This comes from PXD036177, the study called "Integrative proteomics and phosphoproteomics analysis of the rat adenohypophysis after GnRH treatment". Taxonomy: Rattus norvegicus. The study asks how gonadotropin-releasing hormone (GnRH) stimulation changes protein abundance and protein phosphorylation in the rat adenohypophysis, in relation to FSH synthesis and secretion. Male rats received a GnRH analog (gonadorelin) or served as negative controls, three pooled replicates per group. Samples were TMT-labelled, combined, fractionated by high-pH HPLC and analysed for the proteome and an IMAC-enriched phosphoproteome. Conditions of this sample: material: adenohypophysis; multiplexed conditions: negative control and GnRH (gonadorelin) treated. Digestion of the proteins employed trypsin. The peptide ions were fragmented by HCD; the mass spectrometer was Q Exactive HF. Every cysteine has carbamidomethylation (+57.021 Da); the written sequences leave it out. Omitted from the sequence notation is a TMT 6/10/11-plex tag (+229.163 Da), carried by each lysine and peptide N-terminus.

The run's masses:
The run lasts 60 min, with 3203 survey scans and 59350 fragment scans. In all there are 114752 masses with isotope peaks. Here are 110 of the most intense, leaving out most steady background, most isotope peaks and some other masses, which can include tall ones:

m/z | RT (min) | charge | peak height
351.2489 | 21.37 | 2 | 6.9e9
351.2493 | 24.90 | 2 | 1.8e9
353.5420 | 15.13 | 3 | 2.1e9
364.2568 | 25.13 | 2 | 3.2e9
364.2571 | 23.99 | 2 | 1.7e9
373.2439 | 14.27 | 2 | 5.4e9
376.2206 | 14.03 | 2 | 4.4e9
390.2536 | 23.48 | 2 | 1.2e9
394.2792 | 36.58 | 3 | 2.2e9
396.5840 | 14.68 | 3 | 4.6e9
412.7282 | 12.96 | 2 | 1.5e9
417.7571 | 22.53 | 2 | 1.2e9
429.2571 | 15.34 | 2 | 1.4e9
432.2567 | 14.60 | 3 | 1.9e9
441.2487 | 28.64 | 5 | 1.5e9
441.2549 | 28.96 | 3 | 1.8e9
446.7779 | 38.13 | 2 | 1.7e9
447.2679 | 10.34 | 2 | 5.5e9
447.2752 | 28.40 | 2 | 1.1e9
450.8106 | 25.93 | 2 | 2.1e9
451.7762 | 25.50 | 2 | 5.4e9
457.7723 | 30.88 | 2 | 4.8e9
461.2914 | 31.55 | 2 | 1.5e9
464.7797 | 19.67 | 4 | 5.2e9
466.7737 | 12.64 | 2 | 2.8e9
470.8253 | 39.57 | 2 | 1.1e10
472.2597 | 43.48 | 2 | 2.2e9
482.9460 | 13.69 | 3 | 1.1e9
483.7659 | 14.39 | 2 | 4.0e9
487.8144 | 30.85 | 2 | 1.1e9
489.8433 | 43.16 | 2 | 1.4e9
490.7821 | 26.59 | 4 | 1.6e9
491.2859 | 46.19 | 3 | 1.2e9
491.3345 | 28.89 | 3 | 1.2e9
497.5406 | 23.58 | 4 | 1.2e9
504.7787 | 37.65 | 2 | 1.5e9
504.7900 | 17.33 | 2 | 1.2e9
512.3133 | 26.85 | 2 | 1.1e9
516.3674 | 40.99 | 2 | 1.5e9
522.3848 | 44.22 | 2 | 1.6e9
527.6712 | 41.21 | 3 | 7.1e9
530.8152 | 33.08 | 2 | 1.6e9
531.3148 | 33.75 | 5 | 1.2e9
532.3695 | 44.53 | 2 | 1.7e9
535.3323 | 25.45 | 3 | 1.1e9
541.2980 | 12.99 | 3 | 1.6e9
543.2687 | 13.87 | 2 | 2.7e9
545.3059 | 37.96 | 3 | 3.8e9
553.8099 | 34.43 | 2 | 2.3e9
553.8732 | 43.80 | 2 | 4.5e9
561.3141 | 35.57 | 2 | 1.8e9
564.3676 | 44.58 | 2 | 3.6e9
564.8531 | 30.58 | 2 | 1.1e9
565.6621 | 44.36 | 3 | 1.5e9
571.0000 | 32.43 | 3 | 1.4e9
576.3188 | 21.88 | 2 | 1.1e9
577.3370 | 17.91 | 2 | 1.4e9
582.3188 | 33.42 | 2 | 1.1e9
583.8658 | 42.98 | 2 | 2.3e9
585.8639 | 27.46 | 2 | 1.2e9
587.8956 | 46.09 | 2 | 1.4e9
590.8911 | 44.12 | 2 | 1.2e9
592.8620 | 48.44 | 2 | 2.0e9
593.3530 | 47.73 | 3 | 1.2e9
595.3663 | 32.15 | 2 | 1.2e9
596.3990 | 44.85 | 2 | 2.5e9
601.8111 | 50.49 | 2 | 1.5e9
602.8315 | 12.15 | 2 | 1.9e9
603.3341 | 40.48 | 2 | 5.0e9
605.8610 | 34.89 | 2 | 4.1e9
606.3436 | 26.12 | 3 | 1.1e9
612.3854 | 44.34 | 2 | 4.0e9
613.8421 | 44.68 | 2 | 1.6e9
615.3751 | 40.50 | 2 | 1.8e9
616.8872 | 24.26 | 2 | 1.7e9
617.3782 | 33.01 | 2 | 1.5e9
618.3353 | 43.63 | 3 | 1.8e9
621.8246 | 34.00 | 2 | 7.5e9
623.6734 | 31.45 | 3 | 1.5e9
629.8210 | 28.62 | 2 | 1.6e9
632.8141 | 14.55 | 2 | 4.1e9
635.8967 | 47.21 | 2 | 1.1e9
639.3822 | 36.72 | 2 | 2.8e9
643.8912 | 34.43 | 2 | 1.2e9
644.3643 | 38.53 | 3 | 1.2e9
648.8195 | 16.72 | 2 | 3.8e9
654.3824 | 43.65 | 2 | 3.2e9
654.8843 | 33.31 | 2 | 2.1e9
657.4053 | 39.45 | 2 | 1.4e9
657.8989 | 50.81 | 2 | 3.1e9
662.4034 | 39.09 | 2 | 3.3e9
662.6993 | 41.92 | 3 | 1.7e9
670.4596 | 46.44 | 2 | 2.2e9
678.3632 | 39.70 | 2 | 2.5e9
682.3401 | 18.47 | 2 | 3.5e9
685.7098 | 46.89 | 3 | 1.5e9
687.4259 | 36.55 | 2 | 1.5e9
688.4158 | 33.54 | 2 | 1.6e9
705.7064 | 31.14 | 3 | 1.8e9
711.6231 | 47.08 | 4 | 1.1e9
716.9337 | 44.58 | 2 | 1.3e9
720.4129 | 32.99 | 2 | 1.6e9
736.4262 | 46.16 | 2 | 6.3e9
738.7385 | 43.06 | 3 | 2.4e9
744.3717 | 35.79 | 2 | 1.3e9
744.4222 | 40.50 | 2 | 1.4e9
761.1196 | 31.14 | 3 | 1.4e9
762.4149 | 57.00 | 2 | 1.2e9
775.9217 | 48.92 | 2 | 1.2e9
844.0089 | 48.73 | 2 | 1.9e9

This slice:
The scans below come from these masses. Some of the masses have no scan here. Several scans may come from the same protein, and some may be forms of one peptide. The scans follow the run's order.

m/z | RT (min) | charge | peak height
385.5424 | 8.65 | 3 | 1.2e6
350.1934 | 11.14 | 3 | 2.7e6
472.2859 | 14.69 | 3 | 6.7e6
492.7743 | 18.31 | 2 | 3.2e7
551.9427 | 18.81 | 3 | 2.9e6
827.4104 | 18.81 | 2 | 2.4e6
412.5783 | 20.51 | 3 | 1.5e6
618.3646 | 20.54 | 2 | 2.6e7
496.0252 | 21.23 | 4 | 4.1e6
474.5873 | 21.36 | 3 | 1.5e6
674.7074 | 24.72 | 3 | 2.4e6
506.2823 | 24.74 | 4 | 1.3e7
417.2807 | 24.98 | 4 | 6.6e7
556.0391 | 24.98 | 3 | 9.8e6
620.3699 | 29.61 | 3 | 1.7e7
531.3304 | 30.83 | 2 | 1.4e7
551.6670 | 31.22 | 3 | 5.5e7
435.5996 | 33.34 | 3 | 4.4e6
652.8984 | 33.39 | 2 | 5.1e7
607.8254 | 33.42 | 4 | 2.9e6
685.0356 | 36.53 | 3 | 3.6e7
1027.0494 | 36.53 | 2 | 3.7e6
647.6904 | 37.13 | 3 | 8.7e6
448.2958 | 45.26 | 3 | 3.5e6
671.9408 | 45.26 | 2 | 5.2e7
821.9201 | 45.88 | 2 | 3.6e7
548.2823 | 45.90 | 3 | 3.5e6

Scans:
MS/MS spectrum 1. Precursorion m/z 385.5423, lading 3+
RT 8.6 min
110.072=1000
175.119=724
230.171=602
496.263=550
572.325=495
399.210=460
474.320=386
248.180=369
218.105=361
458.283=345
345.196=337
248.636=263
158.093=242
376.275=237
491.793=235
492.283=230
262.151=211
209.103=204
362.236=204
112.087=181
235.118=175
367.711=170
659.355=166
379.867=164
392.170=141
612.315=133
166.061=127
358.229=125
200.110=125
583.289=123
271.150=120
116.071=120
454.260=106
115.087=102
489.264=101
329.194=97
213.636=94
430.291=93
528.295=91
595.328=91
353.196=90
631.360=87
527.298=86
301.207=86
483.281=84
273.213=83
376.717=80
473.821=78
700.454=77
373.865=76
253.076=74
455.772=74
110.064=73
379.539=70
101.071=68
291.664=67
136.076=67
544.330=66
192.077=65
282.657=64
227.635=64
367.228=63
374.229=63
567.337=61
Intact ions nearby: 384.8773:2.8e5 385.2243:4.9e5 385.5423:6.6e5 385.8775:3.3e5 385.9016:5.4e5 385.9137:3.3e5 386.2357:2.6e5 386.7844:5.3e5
Interpreted peaks: 110.07 (Imm-H), 112.09 (Imm-R-NH3), 158.09 (y1-NH3+), 175.12 (y1+), 200.11 (y3++), 230.17 (whole tag), 235.12 (internal PH), 248.64 (y4++), 262.15 (y2+), 345.20 (b1+), 379.54 (parent-H2O+++), 379.87 (parent-NH3+++), 399.21 (y3+), 430.29 (a2+), 458.28 (b2+), 496.26 (y4+), 544.33 (a3+), 572.33 (b3+), 583.29 (y5+), 631.36 (a4+), 659.36 (b4+)
Sequence: DLNSPHSR
Confidence: 0.99
Other possibilities: none close

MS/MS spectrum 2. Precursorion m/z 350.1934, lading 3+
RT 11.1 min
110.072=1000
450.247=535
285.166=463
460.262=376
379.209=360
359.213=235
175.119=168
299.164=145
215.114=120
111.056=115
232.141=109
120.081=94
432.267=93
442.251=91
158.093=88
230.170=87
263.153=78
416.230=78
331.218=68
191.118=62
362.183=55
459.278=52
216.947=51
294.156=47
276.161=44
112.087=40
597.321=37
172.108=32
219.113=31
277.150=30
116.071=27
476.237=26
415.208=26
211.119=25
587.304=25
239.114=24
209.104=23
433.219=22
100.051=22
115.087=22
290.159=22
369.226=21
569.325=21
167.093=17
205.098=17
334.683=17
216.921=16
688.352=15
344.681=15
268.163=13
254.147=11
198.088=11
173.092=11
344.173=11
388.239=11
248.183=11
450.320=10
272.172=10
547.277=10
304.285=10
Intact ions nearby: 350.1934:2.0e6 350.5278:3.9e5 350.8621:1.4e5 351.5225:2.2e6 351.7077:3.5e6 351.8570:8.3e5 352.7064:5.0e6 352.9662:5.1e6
Interpreted peaks: 110.07 (Imm-H), 112.09 (Imm-R-NH3), 120.08 (Imm-F), 158.09 (y1-NH3+), 175.12 (y1+), 191.12 (internal AF-CO), 205.10 (internal FG), 209.10 (internal HA), 211.12 (internal TH-CO), 215.11 (y2-NH3+), 219.11 (internal AF), 230.17 (whole tag), 232.14 (y2+), 239.11 (internal TH), 290.16 (b3-H2O++), 294.16 (y5++), 299.16 (b3++), 331.22 (a1+), 334.68 (b4++), 344.68 (y6++), 359.21 (b1+), 362.18 (y3-NH3+), 379.21 (y3+), 432.27 (a2+), 433.22 (y4-NH3+), 442.25 (b2-H2O+), 450.25 (y4+), 460.26 (b2+), 569.33 (a3+), 587.30 (y5+), 597.32 (b3+), 688.35 (y6+)
Sequence: ETHAFGR via the M+2 peak
Confidence: 0.99
Other possibilities: none close

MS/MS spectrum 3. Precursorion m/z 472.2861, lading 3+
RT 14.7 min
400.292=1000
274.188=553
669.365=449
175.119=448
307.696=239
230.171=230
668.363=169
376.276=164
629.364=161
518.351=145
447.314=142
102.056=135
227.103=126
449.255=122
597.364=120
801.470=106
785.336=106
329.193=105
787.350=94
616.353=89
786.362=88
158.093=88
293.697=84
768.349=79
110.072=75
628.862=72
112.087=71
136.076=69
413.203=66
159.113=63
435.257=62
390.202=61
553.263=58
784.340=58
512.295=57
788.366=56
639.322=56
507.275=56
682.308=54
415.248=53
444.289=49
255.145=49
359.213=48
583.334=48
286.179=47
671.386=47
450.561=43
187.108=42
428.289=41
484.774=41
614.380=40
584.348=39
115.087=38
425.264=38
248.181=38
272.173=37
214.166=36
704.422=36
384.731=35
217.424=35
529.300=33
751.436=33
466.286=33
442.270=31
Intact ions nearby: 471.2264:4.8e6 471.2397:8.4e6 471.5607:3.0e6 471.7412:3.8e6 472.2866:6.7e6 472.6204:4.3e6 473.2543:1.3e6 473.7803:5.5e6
Interpreted peaks: 102.06 (Imm-E), 112.09 (Imm-R-NH3), 230.17 (whole tag), 307.70 (b3++), 376.28 (y1+), 384.73 (b5++), 447.31 (y2+), 449.26 (b6++), 466.29 (parent-H2O+++), 484.77 (b7++), 518.35 (y3+), 597.36 (b3-NH3+), 614.38 (b3+), 704.42 (y5+), 751.44 (b5-NH3+), 801.47 (y6+)
Sequence: RVEPGEAAK
Confidence: 0.99
Other possibilities: none close
Probable second peptide in the scan: CYEM[+15.9949]ASHLR (3+, m/z 471.23): 175.12 (y1+), 425.26 (y3+), 512.30 (y4+), 553.26 (b2+), 583.33 (y5+), 682.31 (b3+)

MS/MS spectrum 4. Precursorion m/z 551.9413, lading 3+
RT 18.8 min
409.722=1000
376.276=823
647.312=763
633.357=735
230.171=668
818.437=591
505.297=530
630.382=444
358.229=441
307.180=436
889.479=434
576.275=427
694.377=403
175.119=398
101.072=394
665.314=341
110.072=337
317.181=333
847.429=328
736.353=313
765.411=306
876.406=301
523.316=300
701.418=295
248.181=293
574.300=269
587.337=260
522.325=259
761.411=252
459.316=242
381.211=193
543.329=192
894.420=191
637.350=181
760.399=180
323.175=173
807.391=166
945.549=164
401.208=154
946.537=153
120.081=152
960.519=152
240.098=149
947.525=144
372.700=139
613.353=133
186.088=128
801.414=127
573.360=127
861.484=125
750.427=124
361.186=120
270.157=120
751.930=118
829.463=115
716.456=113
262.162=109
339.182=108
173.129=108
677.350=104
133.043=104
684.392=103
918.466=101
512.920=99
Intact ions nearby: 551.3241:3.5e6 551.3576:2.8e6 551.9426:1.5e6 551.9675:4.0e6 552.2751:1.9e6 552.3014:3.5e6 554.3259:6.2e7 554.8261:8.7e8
Interpreted peaks: 101.07 (Imm-Q), 133.04 (Imm-C(cam)), 175.12 (y1+), 230.17 (whole tag), 361.19 (y3+), 576.28 (y5+), 647.31 (y6+), 665.31 (b4+), 736.35 (b5+), 760.40 (y7+), 807.39 (b6+), 847.43 (y8+), 876.41 (b7-H2O+), 894.42 (b7+), 918.47 (y9+)
Sequence: STSCAASLASQGER
Confidence: 0.99
Other possibilities: none close

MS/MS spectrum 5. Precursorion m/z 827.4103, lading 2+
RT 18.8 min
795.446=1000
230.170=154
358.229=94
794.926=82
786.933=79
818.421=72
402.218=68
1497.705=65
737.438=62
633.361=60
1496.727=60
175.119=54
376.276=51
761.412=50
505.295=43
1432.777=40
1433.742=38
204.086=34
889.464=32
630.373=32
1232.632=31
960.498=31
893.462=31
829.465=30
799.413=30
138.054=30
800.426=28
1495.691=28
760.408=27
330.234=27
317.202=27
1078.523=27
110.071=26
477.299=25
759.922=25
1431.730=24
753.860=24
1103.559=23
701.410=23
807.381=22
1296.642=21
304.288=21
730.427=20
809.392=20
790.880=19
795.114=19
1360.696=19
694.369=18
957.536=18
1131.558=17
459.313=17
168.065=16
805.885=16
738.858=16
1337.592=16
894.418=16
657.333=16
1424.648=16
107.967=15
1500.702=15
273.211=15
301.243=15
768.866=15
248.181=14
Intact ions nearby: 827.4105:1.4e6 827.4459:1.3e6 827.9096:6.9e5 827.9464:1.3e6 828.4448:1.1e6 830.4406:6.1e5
Same neutral mass as scan 4, at another charge and at about the same time. The peaks in common include that scan's b6+, b7+, y1+ and y7+.
Interpreted peaks: 175.12 (y1+), 230.17 (whole tag), 317.20 (b1+), 760.41 (y7+), 807.38 (b6+), 894.42 (b7+), 1078.52 (b9+), 1337.59 (y13+)
Sequence: STSCAASLASQGER
Confidence: 0.90
Other possibilities: none close

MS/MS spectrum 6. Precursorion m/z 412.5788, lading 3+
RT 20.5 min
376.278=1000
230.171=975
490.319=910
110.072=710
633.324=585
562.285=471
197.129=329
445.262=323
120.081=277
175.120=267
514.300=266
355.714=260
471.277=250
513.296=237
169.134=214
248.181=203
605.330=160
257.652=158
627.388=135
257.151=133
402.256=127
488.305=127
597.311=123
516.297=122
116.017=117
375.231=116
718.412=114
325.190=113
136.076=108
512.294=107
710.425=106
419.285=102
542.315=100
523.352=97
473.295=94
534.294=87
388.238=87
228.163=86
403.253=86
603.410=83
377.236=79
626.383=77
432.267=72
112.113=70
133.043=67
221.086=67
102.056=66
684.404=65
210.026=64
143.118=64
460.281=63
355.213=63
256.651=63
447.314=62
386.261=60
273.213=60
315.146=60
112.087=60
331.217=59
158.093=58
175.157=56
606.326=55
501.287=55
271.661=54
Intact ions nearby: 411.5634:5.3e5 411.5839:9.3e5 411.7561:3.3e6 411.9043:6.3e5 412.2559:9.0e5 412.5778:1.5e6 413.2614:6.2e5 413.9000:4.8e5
Interpreted peaks: 133.04 (Imm-C(cam)), 230.17 (whole tag), 331.22 (b1+), 376.28 (y1+), 402.26 (b2+), 473.30 (y2-NH3+), 490.32 (y2+), 534.29 (a3+), 562.29 (b3+), 603.41 (y3+), 605.33 (a4+), 633.32 (b4+)
Sequence: TACAINK
Confidence: 0.98
Other possibilities: none close

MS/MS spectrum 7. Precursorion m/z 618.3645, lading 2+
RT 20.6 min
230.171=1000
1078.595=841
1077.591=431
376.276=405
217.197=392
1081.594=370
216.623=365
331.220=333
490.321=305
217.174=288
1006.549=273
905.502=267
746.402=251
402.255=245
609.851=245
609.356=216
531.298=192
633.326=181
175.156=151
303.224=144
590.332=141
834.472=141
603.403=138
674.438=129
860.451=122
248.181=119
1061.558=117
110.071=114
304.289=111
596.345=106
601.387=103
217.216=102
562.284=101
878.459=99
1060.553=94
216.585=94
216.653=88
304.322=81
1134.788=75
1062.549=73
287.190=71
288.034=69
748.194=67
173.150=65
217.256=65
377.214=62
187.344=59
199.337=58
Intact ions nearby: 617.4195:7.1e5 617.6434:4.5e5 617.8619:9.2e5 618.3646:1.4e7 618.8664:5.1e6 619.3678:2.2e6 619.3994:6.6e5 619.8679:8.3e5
The same neutral mass as scan 6, in a different charge state and at about the same time. Shared peaks include that scan's b1+, b2+, b3+, b4+, y1+, y2+ and y3+.
Interpreted peaks: 230.17 (whole tag), 303.22 (a1+), 331.22 (b1+), 376.28 (y1+), 402.26 (b2+), 490.32 (y2+), 562.28 (b3+), 603.40 (y3+), 609.36 (parent-H2O++), 609.85 (parent-NH3++), 633.33 (b4+), 674.44 (y4+), 746.40 (b5+), 834.47 (y5+), 860.45 (b6+), 905.50 (y6+)
Sequence: TACAINK
Confidence: 0.99
Other possibilities: none close

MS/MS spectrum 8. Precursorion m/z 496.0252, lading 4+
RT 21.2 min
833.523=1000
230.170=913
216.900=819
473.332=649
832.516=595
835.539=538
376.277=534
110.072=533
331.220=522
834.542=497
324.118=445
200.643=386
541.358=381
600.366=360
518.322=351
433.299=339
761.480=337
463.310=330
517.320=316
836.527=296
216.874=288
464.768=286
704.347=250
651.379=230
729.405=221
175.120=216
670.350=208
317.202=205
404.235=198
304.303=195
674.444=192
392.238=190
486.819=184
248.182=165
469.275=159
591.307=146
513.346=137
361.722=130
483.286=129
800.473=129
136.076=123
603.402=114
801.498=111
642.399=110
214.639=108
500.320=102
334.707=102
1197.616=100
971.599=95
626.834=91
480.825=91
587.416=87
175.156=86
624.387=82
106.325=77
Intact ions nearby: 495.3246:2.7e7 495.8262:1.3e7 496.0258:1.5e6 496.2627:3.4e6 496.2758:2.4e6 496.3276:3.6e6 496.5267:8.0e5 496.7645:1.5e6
Interpreted peaks: 110.07 (Imm-H), 230.17 (whole tag), 331.22 (b1+), 376.28 (y1+), 392.24 (y5-NH3++), 463.31 (y2+), 469.28 (y6++), 541.36 (b3+), 591.31 (b9++), 600.37 (y3+), 624.39 (b4-H2O+), 626.83 (y9++), 642.40 (b4+), 670.35 (y10++), 800.47 (b6+)
Sequence: TPLTSADEHSIHSK
Confidence: 0.99
Other possibilities: none close

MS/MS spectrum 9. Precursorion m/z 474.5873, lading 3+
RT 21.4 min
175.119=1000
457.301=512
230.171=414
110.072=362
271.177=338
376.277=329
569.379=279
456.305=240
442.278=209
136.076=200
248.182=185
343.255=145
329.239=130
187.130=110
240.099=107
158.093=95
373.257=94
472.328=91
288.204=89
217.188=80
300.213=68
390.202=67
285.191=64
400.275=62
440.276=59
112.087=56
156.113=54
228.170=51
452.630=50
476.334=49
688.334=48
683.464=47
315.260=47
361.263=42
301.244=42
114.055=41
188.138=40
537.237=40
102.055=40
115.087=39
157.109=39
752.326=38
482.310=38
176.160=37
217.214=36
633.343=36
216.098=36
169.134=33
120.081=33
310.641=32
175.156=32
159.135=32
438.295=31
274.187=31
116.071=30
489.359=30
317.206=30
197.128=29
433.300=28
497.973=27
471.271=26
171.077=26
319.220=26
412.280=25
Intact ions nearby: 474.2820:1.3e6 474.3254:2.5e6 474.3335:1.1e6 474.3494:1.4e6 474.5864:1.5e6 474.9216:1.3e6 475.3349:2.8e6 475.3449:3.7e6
Interpreted peaks: 112.09 (Imm-R-NH3), 157.11 (y1-H2O+), 158.09 (y1-NH3+), 175.12 (y1+), 187.13 (y3++), 230.17 (whole tag), 274.19 (y2+), 285.19 (y5++), 373.26 (y3+), 390.20 (b1+), 472.33 (y4+), 537.24 (b2+), 569.38 (y5+), 688.33 (b4-CH4SO+), 752.33 (b4+)
Sequence: CM[+15.9949]TNTPVVVR
Confidence: 0.99
Other possibilities: none close

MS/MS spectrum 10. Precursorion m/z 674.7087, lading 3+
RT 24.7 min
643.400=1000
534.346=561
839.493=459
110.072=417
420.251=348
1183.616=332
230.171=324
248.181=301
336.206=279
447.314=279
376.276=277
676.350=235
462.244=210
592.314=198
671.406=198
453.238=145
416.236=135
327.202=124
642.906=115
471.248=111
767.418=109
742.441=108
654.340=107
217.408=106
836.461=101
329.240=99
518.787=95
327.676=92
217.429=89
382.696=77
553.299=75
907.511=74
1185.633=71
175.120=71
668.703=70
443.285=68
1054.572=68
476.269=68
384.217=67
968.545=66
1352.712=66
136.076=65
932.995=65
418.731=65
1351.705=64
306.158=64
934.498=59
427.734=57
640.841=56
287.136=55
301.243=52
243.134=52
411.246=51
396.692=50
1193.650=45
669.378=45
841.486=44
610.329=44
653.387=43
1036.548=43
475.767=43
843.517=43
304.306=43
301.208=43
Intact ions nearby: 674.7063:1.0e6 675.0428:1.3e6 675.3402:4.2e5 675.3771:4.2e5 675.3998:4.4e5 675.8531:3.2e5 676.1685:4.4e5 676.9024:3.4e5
Interpreted peaks: 110.07 (Imm-H), 230.17 (whole tag), 243.13 (internal LE), 301.21 (b1+), 306.16 (internal PAH), 327.20 (y4-H2O++), 327.68 (b4++), 336.21 (y4++), 376.28 (y1+), 384.22 (b5++), 411.25 (y6-H2O++), 416.24 (b2+), 418.73 (b6-H2O++), 420.25 (y6++), 427.73 (b6++), 447.31 (y2+), 462.24 (b7-H2O++), 471.25 (b7++), 475.77 (y7-H2O++), 518.79 (b8-H2O++), 534.35 (y3+), 553.30 (b3+), 592.31 (b9++), 640.84 (b10++), 653.39 (y4-H2O+), 654.34 (b4+), 668.70 (parent-H2O+++), 671.41 (y4+), 676.35 (b11++), 742.44 (y5+), 767.42 (b5+), 839.49 (y6+), 968.55 (y7+), 1054.57 (b8+), 1183.62 (b9+), 1351.71 (b11+), 1352.71 (b11+ isotope)
Sequence: ADHTLSSLEPAHSAK
Confidence: 0.99
Other possibilities: none close

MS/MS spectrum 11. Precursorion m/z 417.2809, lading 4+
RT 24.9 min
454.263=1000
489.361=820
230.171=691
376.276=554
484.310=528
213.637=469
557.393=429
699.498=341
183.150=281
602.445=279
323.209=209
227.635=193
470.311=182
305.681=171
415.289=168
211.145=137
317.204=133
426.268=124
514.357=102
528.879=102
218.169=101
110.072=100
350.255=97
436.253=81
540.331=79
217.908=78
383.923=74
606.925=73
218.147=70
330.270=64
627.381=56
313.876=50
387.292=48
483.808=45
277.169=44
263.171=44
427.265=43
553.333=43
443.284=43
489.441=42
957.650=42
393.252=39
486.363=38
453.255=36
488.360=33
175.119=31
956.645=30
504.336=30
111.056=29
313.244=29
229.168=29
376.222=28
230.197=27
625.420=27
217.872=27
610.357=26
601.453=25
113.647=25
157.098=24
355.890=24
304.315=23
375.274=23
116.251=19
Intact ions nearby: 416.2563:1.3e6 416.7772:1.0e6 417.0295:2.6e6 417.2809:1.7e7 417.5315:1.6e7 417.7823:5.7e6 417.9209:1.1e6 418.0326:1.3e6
Interpreted peaks: 110.07 (Imm-H), 157.10 (internal VG), 183.15 (internal PL-CO), 211.15 (internal PL), 227.64 (b2++), 230.17 (whole tag), 277.17 (b3++), 305.68 (b4++), 317.20 (b1+), 323.21 (b5+++), 350.26 (y4++), 376.28 (y1+), 387.29 (internal GK-CO), 393.25 (b7+++), 415.29 (internal GK), 426.27 (a2+), 436.25 (b2-H2O+), 454.26 (b2+), 484.31 (b5++), 489.36 (y2+), 514.36 (internal VGK), 528.88 (y5++), 553.33 (b3+), 557.39 (y6++), 602.45 (y3+), 606.93 (y7++), 610.36 (b4+), 625.42 (internal GKPL), 699.50 (y4+)
Sequence: SHVGKPLLK
Confidence: 0.99
Other possibilities: none close

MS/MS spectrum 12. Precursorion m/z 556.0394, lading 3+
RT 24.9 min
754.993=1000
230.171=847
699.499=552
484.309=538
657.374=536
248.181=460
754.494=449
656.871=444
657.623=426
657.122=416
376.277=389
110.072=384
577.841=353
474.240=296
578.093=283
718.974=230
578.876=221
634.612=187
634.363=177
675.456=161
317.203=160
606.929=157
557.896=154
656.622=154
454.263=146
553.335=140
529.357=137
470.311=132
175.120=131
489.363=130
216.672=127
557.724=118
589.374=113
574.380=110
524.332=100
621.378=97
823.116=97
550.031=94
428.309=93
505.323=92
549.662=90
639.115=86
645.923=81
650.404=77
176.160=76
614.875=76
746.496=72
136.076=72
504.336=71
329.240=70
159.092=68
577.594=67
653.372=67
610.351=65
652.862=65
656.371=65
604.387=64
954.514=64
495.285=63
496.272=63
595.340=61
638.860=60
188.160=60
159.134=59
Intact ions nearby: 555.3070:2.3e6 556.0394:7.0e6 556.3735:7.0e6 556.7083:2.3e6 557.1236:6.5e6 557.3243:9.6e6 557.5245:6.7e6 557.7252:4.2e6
Same neutral mass as scan 11, in a different charge state and at about the same time. Shared peaks include scan 11's b2+, b3+, b4+, b5++, y1+, y2+, y4+ and y7++.
Interpreted peaks: 110.07 (Imm-H), 230.17 (whole tag), 317.20 (b1+), 376.28 (y1+), 454.26 (b2+), 484.31 (b5++), 489.36 (y2+), 550.03 (parent-H2O+++), 553.34 (b3+), 589.37 (b7++), 606.93 (y7++), 610.35 (b4+), 645.92 (b8++), 675.46 (y8++), 699.50 (y4+)
Sequence: SHVGKPLLK
Confidence: 0.99
Other possibilities: none close

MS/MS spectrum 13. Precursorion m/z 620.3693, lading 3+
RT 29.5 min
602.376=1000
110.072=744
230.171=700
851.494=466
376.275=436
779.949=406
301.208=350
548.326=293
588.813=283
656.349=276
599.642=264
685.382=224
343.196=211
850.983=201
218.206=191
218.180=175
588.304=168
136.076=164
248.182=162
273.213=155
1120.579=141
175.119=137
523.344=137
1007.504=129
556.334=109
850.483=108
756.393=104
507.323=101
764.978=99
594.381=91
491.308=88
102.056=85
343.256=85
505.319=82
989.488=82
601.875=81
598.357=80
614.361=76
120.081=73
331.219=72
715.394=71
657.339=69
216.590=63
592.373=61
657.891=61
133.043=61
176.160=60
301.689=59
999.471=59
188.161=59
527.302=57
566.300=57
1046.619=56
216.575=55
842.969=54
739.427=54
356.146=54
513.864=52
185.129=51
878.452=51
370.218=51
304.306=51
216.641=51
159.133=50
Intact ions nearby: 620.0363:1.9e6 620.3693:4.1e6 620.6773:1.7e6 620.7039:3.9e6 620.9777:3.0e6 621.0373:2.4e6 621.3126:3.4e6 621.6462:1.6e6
Interpreted peaks: 102.06 (Imm-E), 120.08 (Imm-F), 230.17 (whole tag), 273.21 (a1+), 301.21 (b1+), 356.15 (internal PEE), 376.28 (y1+), 505.32 (y4++), 523.34 (y2+), 527.30 (b3+), 602.38 (y6++), 614.36 (parent-H2O+++), 656.35 (b4+), 657.89 (y7-H2O++), 779.95 (y9++)
Sequence: APEEPPKEFK
Confidence: 0.99
Other possibilities: none close

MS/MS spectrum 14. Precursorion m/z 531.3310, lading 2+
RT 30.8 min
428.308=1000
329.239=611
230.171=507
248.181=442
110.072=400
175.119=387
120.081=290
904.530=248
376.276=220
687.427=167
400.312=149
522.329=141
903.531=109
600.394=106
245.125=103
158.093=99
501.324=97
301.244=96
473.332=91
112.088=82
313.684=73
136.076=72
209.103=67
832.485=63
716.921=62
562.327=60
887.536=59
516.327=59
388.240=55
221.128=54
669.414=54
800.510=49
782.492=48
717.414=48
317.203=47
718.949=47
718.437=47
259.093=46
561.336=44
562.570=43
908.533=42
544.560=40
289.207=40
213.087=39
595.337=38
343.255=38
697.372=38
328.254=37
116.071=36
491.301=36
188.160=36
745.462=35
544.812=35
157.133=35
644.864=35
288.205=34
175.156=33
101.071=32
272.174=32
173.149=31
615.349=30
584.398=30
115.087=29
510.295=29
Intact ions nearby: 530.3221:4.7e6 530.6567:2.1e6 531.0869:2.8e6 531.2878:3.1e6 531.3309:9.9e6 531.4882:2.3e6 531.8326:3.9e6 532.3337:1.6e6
Interpreted peaks: 112.09 (Imm-R-NH3), 158.09 (y1-NH3+), 175.12 (y1+), 230.17 (whole tag), 245.13 (y2-NH3+), 289.21 (a1+), 317.20 (b1+), 388.24 (b2+), 473.33 (a3+), 501.32 (b3+), 522.33 (parent-H2O++), 561.34 (y5+), 600.39 (b4+), 669.41 (b5-H2O+), 687.43 (b5+), 745.46 (y7+), 782.49 (b6-H2O+), 800.51 (b6+), 887.54 (b7+)
Sequence: SALVSLSR
Confidence: 0.99
Other possibilities: none close

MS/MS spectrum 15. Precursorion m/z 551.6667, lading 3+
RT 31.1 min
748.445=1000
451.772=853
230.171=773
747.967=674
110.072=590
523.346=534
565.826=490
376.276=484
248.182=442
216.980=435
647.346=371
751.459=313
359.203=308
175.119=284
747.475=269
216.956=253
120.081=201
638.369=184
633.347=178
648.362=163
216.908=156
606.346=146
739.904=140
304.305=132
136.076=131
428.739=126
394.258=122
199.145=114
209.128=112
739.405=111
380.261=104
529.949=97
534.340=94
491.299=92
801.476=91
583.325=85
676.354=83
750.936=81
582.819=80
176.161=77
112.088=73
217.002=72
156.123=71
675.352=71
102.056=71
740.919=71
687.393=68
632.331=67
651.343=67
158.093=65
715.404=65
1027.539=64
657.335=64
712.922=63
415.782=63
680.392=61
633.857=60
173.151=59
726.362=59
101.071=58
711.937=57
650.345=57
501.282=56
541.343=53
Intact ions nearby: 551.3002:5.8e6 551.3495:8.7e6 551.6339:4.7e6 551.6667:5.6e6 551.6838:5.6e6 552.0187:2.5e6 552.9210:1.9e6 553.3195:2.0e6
Interpreted peaks: 102.06 (Imm-E), 120.08 (Imm-F), 230.17 (whole tag), 376.28 (y1+), 394.26 (b3++), 451.77 (b4++), 523.35 (y2+), 565.83 (b6++), 638.37 (y3+), 751.46 (y4+)
Sequence: KAEDIDFK
Confidence: 0.99
Other possibilities: none close

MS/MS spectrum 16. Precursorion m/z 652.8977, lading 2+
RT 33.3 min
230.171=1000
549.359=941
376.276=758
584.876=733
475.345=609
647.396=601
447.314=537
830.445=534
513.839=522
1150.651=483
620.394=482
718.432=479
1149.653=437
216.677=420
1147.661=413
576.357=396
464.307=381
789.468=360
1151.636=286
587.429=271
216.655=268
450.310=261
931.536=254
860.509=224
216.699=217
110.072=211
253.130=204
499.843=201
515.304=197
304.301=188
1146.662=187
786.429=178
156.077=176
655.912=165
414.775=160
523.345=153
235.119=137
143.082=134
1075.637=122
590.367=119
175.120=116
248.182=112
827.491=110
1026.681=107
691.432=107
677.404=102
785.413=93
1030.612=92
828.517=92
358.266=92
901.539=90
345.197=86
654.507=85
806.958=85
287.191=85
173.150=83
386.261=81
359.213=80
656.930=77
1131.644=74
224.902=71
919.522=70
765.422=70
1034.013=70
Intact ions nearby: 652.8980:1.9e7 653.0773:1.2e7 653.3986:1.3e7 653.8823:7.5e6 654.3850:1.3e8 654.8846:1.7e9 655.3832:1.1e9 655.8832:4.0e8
Interpreted peaks: 230.17 (whole tag), 287.19 (b1+), 358.27 (a2+), 376.28 (y1+), 386.26 (b2+), 475.35 (y2+), 515.30 (b3+), 590.37 (y3+), 677.40 (y4+), 830.45 (b6+), 919.52 (y6+)
Sequence: GVELSDVK
Confidence: 0.99
Other possibilities: none close
Probable second peptide in the scan: KPGSVVAAAAAEAK (3+, m/z 653.07): 447.31 (y2+), 576.36 (y3+), 647.40 (y4+), 718.43 (y5+), 789.47 (y6+), 860.51 (y7+), 931.54 (y8+), 1030.61 (y9+)

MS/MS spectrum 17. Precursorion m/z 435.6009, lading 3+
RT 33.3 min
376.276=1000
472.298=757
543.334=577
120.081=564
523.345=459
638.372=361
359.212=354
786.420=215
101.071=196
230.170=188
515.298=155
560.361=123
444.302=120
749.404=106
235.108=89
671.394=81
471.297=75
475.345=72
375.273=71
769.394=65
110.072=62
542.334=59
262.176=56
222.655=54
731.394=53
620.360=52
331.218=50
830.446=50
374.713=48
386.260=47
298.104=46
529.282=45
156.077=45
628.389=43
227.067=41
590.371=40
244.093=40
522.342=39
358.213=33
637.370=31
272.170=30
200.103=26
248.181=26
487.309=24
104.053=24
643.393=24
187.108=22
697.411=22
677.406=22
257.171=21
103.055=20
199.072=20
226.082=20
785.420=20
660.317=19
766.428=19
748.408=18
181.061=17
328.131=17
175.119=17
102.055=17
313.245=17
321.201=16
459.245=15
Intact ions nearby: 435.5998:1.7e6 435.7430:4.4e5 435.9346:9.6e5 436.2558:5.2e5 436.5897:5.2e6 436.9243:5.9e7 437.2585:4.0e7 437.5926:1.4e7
The same neutral mass as scan 16, in a different charge state and at about the same time. Recurring here: scan 16's b2+, b3+, b6+, y1+, y2+, y3+ and y4+.
Interpreted peaks: 102.06 (Imm-E), 230.17 (whole tag), 376.28 (y1+), 386.26 (b2+), 475.35 (y2+), 487.31 (a3+), 515.30 (b3+), 590.37 (y3+), 628.39 (b4+), 677.41 (y4+), 697.41 (b5-H2O+), 830.45 (b6+)
Sequence: GVELSDVK
Confidence: 0.99
Other possibilities: none close

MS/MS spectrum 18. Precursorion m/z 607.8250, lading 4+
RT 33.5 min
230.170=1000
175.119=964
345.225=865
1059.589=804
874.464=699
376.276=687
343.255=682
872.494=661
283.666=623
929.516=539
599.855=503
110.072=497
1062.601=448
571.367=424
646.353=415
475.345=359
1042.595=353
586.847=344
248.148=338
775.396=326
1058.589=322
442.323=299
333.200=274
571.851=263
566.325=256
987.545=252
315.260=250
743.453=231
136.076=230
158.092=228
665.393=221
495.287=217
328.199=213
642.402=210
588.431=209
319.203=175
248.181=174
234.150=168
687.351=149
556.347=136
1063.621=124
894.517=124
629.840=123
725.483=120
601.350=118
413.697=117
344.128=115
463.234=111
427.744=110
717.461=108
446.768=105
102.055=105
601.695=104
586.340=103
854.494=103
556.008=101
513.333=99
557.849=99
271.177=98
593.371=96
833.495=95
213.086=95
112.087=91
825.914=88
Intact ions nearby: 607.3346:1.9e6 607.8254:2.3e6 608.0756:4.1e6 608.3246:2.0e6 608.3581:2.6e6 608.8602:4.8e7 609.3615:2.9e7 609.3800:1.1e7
Interpreted peaks: 102.06 (Imm-E), 110.07 (Imm-H), 136.08 (Imm-Y), 230.17 (whole tag), 248.15 (b2++), 283.67 (b3++), 333.20 (b4++), 376.28 (y1+), 446.77 (b6++), 475.35 (y2+), 495.29 (b2+), 566.33 (b3+), 588.43 (y3+), 629.84 (y9++), 665.39 (b4+), 687.35 (y10++), 725.48 (y4+)
Sequence: QHAVINYDASMDEHLVK
Confidence: 0.99
Other possibilities: none close

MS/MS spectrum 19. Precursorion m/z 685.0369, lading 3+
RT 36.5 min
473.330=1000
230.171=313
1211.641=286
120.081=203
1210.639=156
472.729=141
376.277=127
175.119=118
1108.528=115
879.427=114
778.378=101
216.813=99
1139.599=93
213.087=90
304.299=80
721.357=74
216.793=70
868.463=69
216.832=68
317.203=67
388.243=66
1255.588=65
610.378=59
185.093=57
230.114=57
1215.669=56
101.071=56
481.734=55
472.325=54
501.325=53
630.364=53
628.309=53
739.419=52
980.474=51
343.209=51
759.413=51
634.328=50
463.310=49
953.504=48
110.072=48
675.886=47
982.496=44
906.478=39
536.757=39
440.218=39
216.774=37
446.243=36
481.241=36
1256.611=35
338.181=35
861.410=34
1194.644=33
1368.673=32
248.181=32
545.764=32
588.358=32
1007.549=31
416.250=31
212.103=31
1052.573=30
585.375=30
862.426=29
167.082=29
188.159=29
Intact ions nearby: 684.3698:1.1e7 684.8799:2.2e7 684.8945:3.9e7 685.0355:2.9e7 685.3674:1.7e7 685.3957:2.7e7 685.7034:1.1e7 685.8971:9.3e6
Interpreted peaks: 101.07 (Imm-Q), 120.08 (Imm-F), 185.09 (internal PD-CO), 212.10 (internal TQ-H2O), 213.09 (internal PD), 230.11 (internal TQ), 230.17 (whole tag), 317.20 (b1+), 343.21 (y4++), 376.28 (y1+), 446.24 (b2+), 473.33 (y2+), 588.36 (y3+), 634.33 (b4+), 721.36 (b5+), 778.38 (b6+), 861.41 (b7-H2O+), 879.43 (b7+), 980.47 (b8+), 1108.53 (b9+), 1255.59 (b10+), 1368.67 (b11+)
Sequence: SESTSGTTQFIPDPK
Confidence: 0.99
Other possibilities: none close
Probable second peptide in the scan: SALEEFSK (2+, m/z 684.90): 388.24 (b2+), 463.31 (y2+), 501.33 (b3+), 610.38 (y3+), 630.36 (b4+), 739.42 (y4+), 759.41 (b5+), 868.46 (y5+), 906.48 (b6+)

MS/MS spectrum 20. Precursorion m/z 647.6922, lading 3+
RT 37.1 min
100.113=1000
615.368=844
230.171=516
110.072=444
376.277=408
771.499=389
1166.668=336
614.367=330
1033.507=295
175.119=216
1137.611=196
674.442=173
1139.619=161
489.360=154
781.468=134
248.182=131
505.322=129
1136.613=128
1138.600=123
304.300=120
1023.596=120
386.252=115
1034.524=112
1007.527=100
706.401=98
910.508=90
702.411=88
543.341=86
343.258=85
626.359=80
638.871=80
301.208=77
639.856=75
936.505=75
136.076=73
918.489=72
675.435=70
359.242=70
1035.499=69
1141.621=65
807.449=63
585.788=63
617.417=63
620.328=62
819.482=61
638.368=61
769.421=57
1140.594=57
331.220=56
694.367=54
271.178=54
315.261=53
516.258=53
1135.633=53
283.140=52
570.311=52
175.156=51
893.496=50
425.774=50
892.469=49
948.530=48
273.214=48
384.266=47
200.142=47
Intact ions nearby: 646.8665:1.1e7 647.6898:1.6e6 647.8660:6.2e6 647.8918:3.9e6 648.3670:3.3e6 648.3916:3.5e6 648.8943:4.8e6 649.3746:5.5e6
Interpreted peaks: 110.07 (Imm-H), 230.17 (whole tag), 283.14 (internal PGQ), 376.28 (y1+), 386.25 (y5++), 489.36 (y2+), 585.79 (b8++), 617.42 (y3+), 620.33 (y9++), 674.44 (y4+), 702.41 (b4+), 771.50 (y5+), 918.49 (b6+), 1023.60 (y7+), 1033.51 (b7+)
Sequence: MLLDSEDHPGQLK
Confidence: 0.99
Other possibilities: none close
Probable second peptide in the scan: TEAYLEAIR (2+, m/z 647.87): 175.12 (y1+), 359.24 (y3+), 694.37 (b4+), 807.45 (b5+), 1007.53 (b7+)

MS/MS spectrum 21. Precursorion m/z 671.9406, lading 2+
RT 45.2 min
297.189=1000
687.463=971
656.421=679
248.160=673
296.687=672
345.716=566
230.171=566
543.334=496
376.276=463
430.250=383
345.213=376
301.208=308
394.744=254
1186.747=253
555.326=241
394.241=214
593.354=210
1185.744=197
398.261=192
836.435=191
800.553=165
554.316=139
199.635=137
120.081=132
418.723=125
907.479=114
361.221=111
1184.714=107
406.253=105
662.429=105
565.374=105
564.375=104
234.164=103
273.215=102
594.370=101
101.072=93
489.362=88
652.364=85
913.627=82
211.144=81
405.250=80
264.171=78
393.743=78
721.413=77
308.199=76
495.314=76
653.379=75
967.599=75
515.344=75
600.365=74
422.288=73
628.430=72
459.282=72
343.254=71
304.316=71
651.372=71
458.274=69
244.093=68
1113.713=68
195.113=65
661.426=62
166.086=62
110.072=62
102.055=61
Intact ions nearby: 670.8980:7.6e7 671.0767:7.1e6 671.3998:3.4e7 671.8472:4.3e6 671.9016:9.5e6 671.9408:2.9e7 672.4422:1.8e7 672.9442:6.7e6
Interpreted peaks: 102.06 (Imm-E), 230.17 (whole tag), 273.22 (a1+), 301.21 (b1+), 376.28 (y1+), 430.25 (b2+), 489.36 (y2+), 515.34 (a3+), 543.33 (b3+), 656.42 (b4+), 687.46 (y4+), 800.55 (y5+), 913.63 (y6+), 967.60 (b7+)
Sequence: AELLPTIK
Confidence: 0.99
Other possibilities: none close

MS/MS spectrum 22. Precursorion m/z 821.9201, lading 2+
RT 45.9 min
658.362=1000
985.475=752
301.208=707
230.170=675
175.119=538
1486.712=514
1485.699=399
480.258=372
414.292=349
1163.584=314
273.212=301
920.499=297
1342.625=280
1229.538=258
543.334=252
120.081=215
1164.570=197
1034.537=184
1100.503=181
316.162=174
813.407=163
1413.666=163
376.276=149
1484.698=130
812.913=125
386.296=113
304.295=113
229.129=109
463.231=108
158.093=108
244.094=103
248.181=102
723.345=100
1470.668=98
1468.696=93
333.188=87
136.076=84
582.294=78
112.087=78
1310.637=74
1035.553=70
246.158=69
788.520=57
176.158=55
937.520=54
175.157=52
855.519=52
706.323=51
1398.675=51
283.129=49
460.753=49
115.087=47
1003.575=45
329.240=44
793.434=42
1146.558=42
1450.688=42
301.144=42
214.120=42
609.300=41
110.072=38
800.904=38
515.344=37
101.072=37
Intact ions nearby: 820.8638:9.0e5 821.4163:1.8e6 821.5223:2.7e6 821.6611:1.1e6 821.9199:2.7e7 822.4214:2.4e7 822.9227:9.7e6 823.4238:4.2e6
Interpreted peaks: 112.09 (Imm-R-NH3), 120.08 (Imm-F), 136.08 (Imm-Y), 158.09 (y1-NH3+), 175.12 (y1+), 214.12 (internal VN), 229.13 (y2-NH3+), 230.17 (whole tag), 244.09 (internal NE), 246.16 (y2+), 273.21 (a1+), 301.21 (b1+), 316.16 (y3-NH3+), 333.19 (y3+), 386.30 (a2+), 414.29 (b2+), 463.23 (y4-NH3+), 480.26 (y4+), 515.34 (a3+), 543.33 (b3+), 609.30 (y5+), 658.36 (b4+), 706.32 (y6-NH3+), 723.35 (y6+), 812.91 (parent-H2O++), 813.41 (parent-NH3++), 920.50 (b6+), 985.48 (y8+), 1034.54 (b7+), 1100.50 (y9+), 1146.56 (b8-NH3+), 1163.58 (b8+), 1229.54 (y10+), 1310.64 (b9+), 1342.63 (y11+)
Sequence: AIEDYVNEFSAR
Confidence: 0.99
Other possibilities: none close

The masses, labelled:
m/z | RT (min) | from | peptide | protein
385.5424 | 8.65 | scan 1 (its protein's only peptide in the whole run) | DLNSPHSR | Pik3ca (rests on one peptide)
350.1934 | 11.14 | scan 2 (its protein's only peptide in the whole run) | ETHAFGR via the M+2 peak | Ester hydrolase C11orf54 homolog (Q5U2Q3) (rests on one peptide)
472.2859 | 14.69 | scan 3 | RVEPGEAAK | C2h1orf52
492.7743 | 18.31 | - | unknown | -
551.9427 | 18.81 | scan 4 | STSCAASLASQGER | Cep170
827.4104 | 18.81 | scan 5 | STSCAASLASQGER | Cep170
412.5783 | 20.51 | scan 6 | TACAINK | Fam98a
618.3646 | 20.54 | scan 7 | TACAINK | Fam98a
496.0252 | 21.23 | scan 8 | TPLTSADEHSIHSK | Cep170
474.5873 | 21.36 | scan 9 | CM[+15.9949]TNTPVVVR | Pycr2
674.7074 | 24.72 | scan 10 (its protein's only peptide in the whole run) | ADHTLSSLEPAHSAK | Brox (rests on one peptide)
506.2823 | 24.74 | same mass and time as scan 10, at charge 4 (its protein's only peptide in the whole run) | ADHTLSSLEPAHSAK | Brox (rests on one peptide)
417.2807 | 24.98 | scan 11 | SHVGKPLLK | a variant or close relative of Fam98a
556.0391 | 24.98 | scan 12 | SHVGKPLLK | a variant or close relative of Fam98a
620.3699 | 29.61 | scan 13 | APEEPPKEFK | C2h1orf52
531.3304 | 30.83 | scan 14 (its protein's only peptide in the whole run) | SALVSLSR | Zfp800 (rests on one peptide)
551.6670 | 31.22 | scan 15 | KAEDIDFK | Pgap1
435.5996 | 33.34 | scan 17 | GVELSDVK | C9
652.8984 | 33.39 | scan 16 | GVELSDVK | C9
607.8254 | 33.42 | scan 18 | QHAVINYDASMDEHLVK | Cep170
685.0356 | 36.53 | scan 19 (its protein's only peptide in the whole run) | SESTSGTTQFIPDPK | Apool (rests on one peptide)
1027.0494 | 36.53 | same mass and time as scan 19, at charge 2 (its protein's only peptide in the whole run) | SESTSGTTQFIPDPK | Apool (rests on one peptide)
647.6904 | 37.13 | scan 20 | MLLDSEDHPGQLK | Pycr2
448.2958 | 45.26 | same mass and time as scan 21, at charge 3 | AELLPTIK | Pgap1
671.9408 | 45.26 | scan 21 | AELLPTIK | Pgap1
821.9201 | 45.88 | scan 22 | AIEDYVNEFSAR | C9
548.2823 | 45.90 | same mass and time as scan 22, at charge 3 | AIEDYVNEFSAR | C9

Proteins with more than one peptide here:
- Scans 3 and 13: 2 peptides of Similar to human chromosome 1 open reading frame 52 (C2h1orf52, A0A8I6AL75). These scans cover residues 88-97 and 170-178 of its 181 residues.
- Scans 4, 5, 8 and 18: 3 peptides of Centrosomal protein 170 (Cep170, A0A0G2K315). These scans cover residues 42-58, 684-697 and 1106-1119 of its 1650 residues.
- Scans 6, 7, 11 and 12: 2 peptides of Protein FAM98A (Fam98a, Q5FWT1) or of its close relatives.
- Scans 9 and 20: 2 peptides of Pyrroline-5-carboxylate reductase 2 (Pycr2, Q6AY23). These scans cover residues 120-129 and 216-228 of its 320 residues.
- Scans 15 and 21: 2 peptides of GPI inositol-deacylase (Pgap1, Q765A7). These scans cover residues 111-118 and 417-424 of its 922 residues.
- Scans 16, 17 and 22: 2 peptides of Complement component C9 (C9, Q62930). These scans cover residues 373-380 and 506-517 of its 554 residues.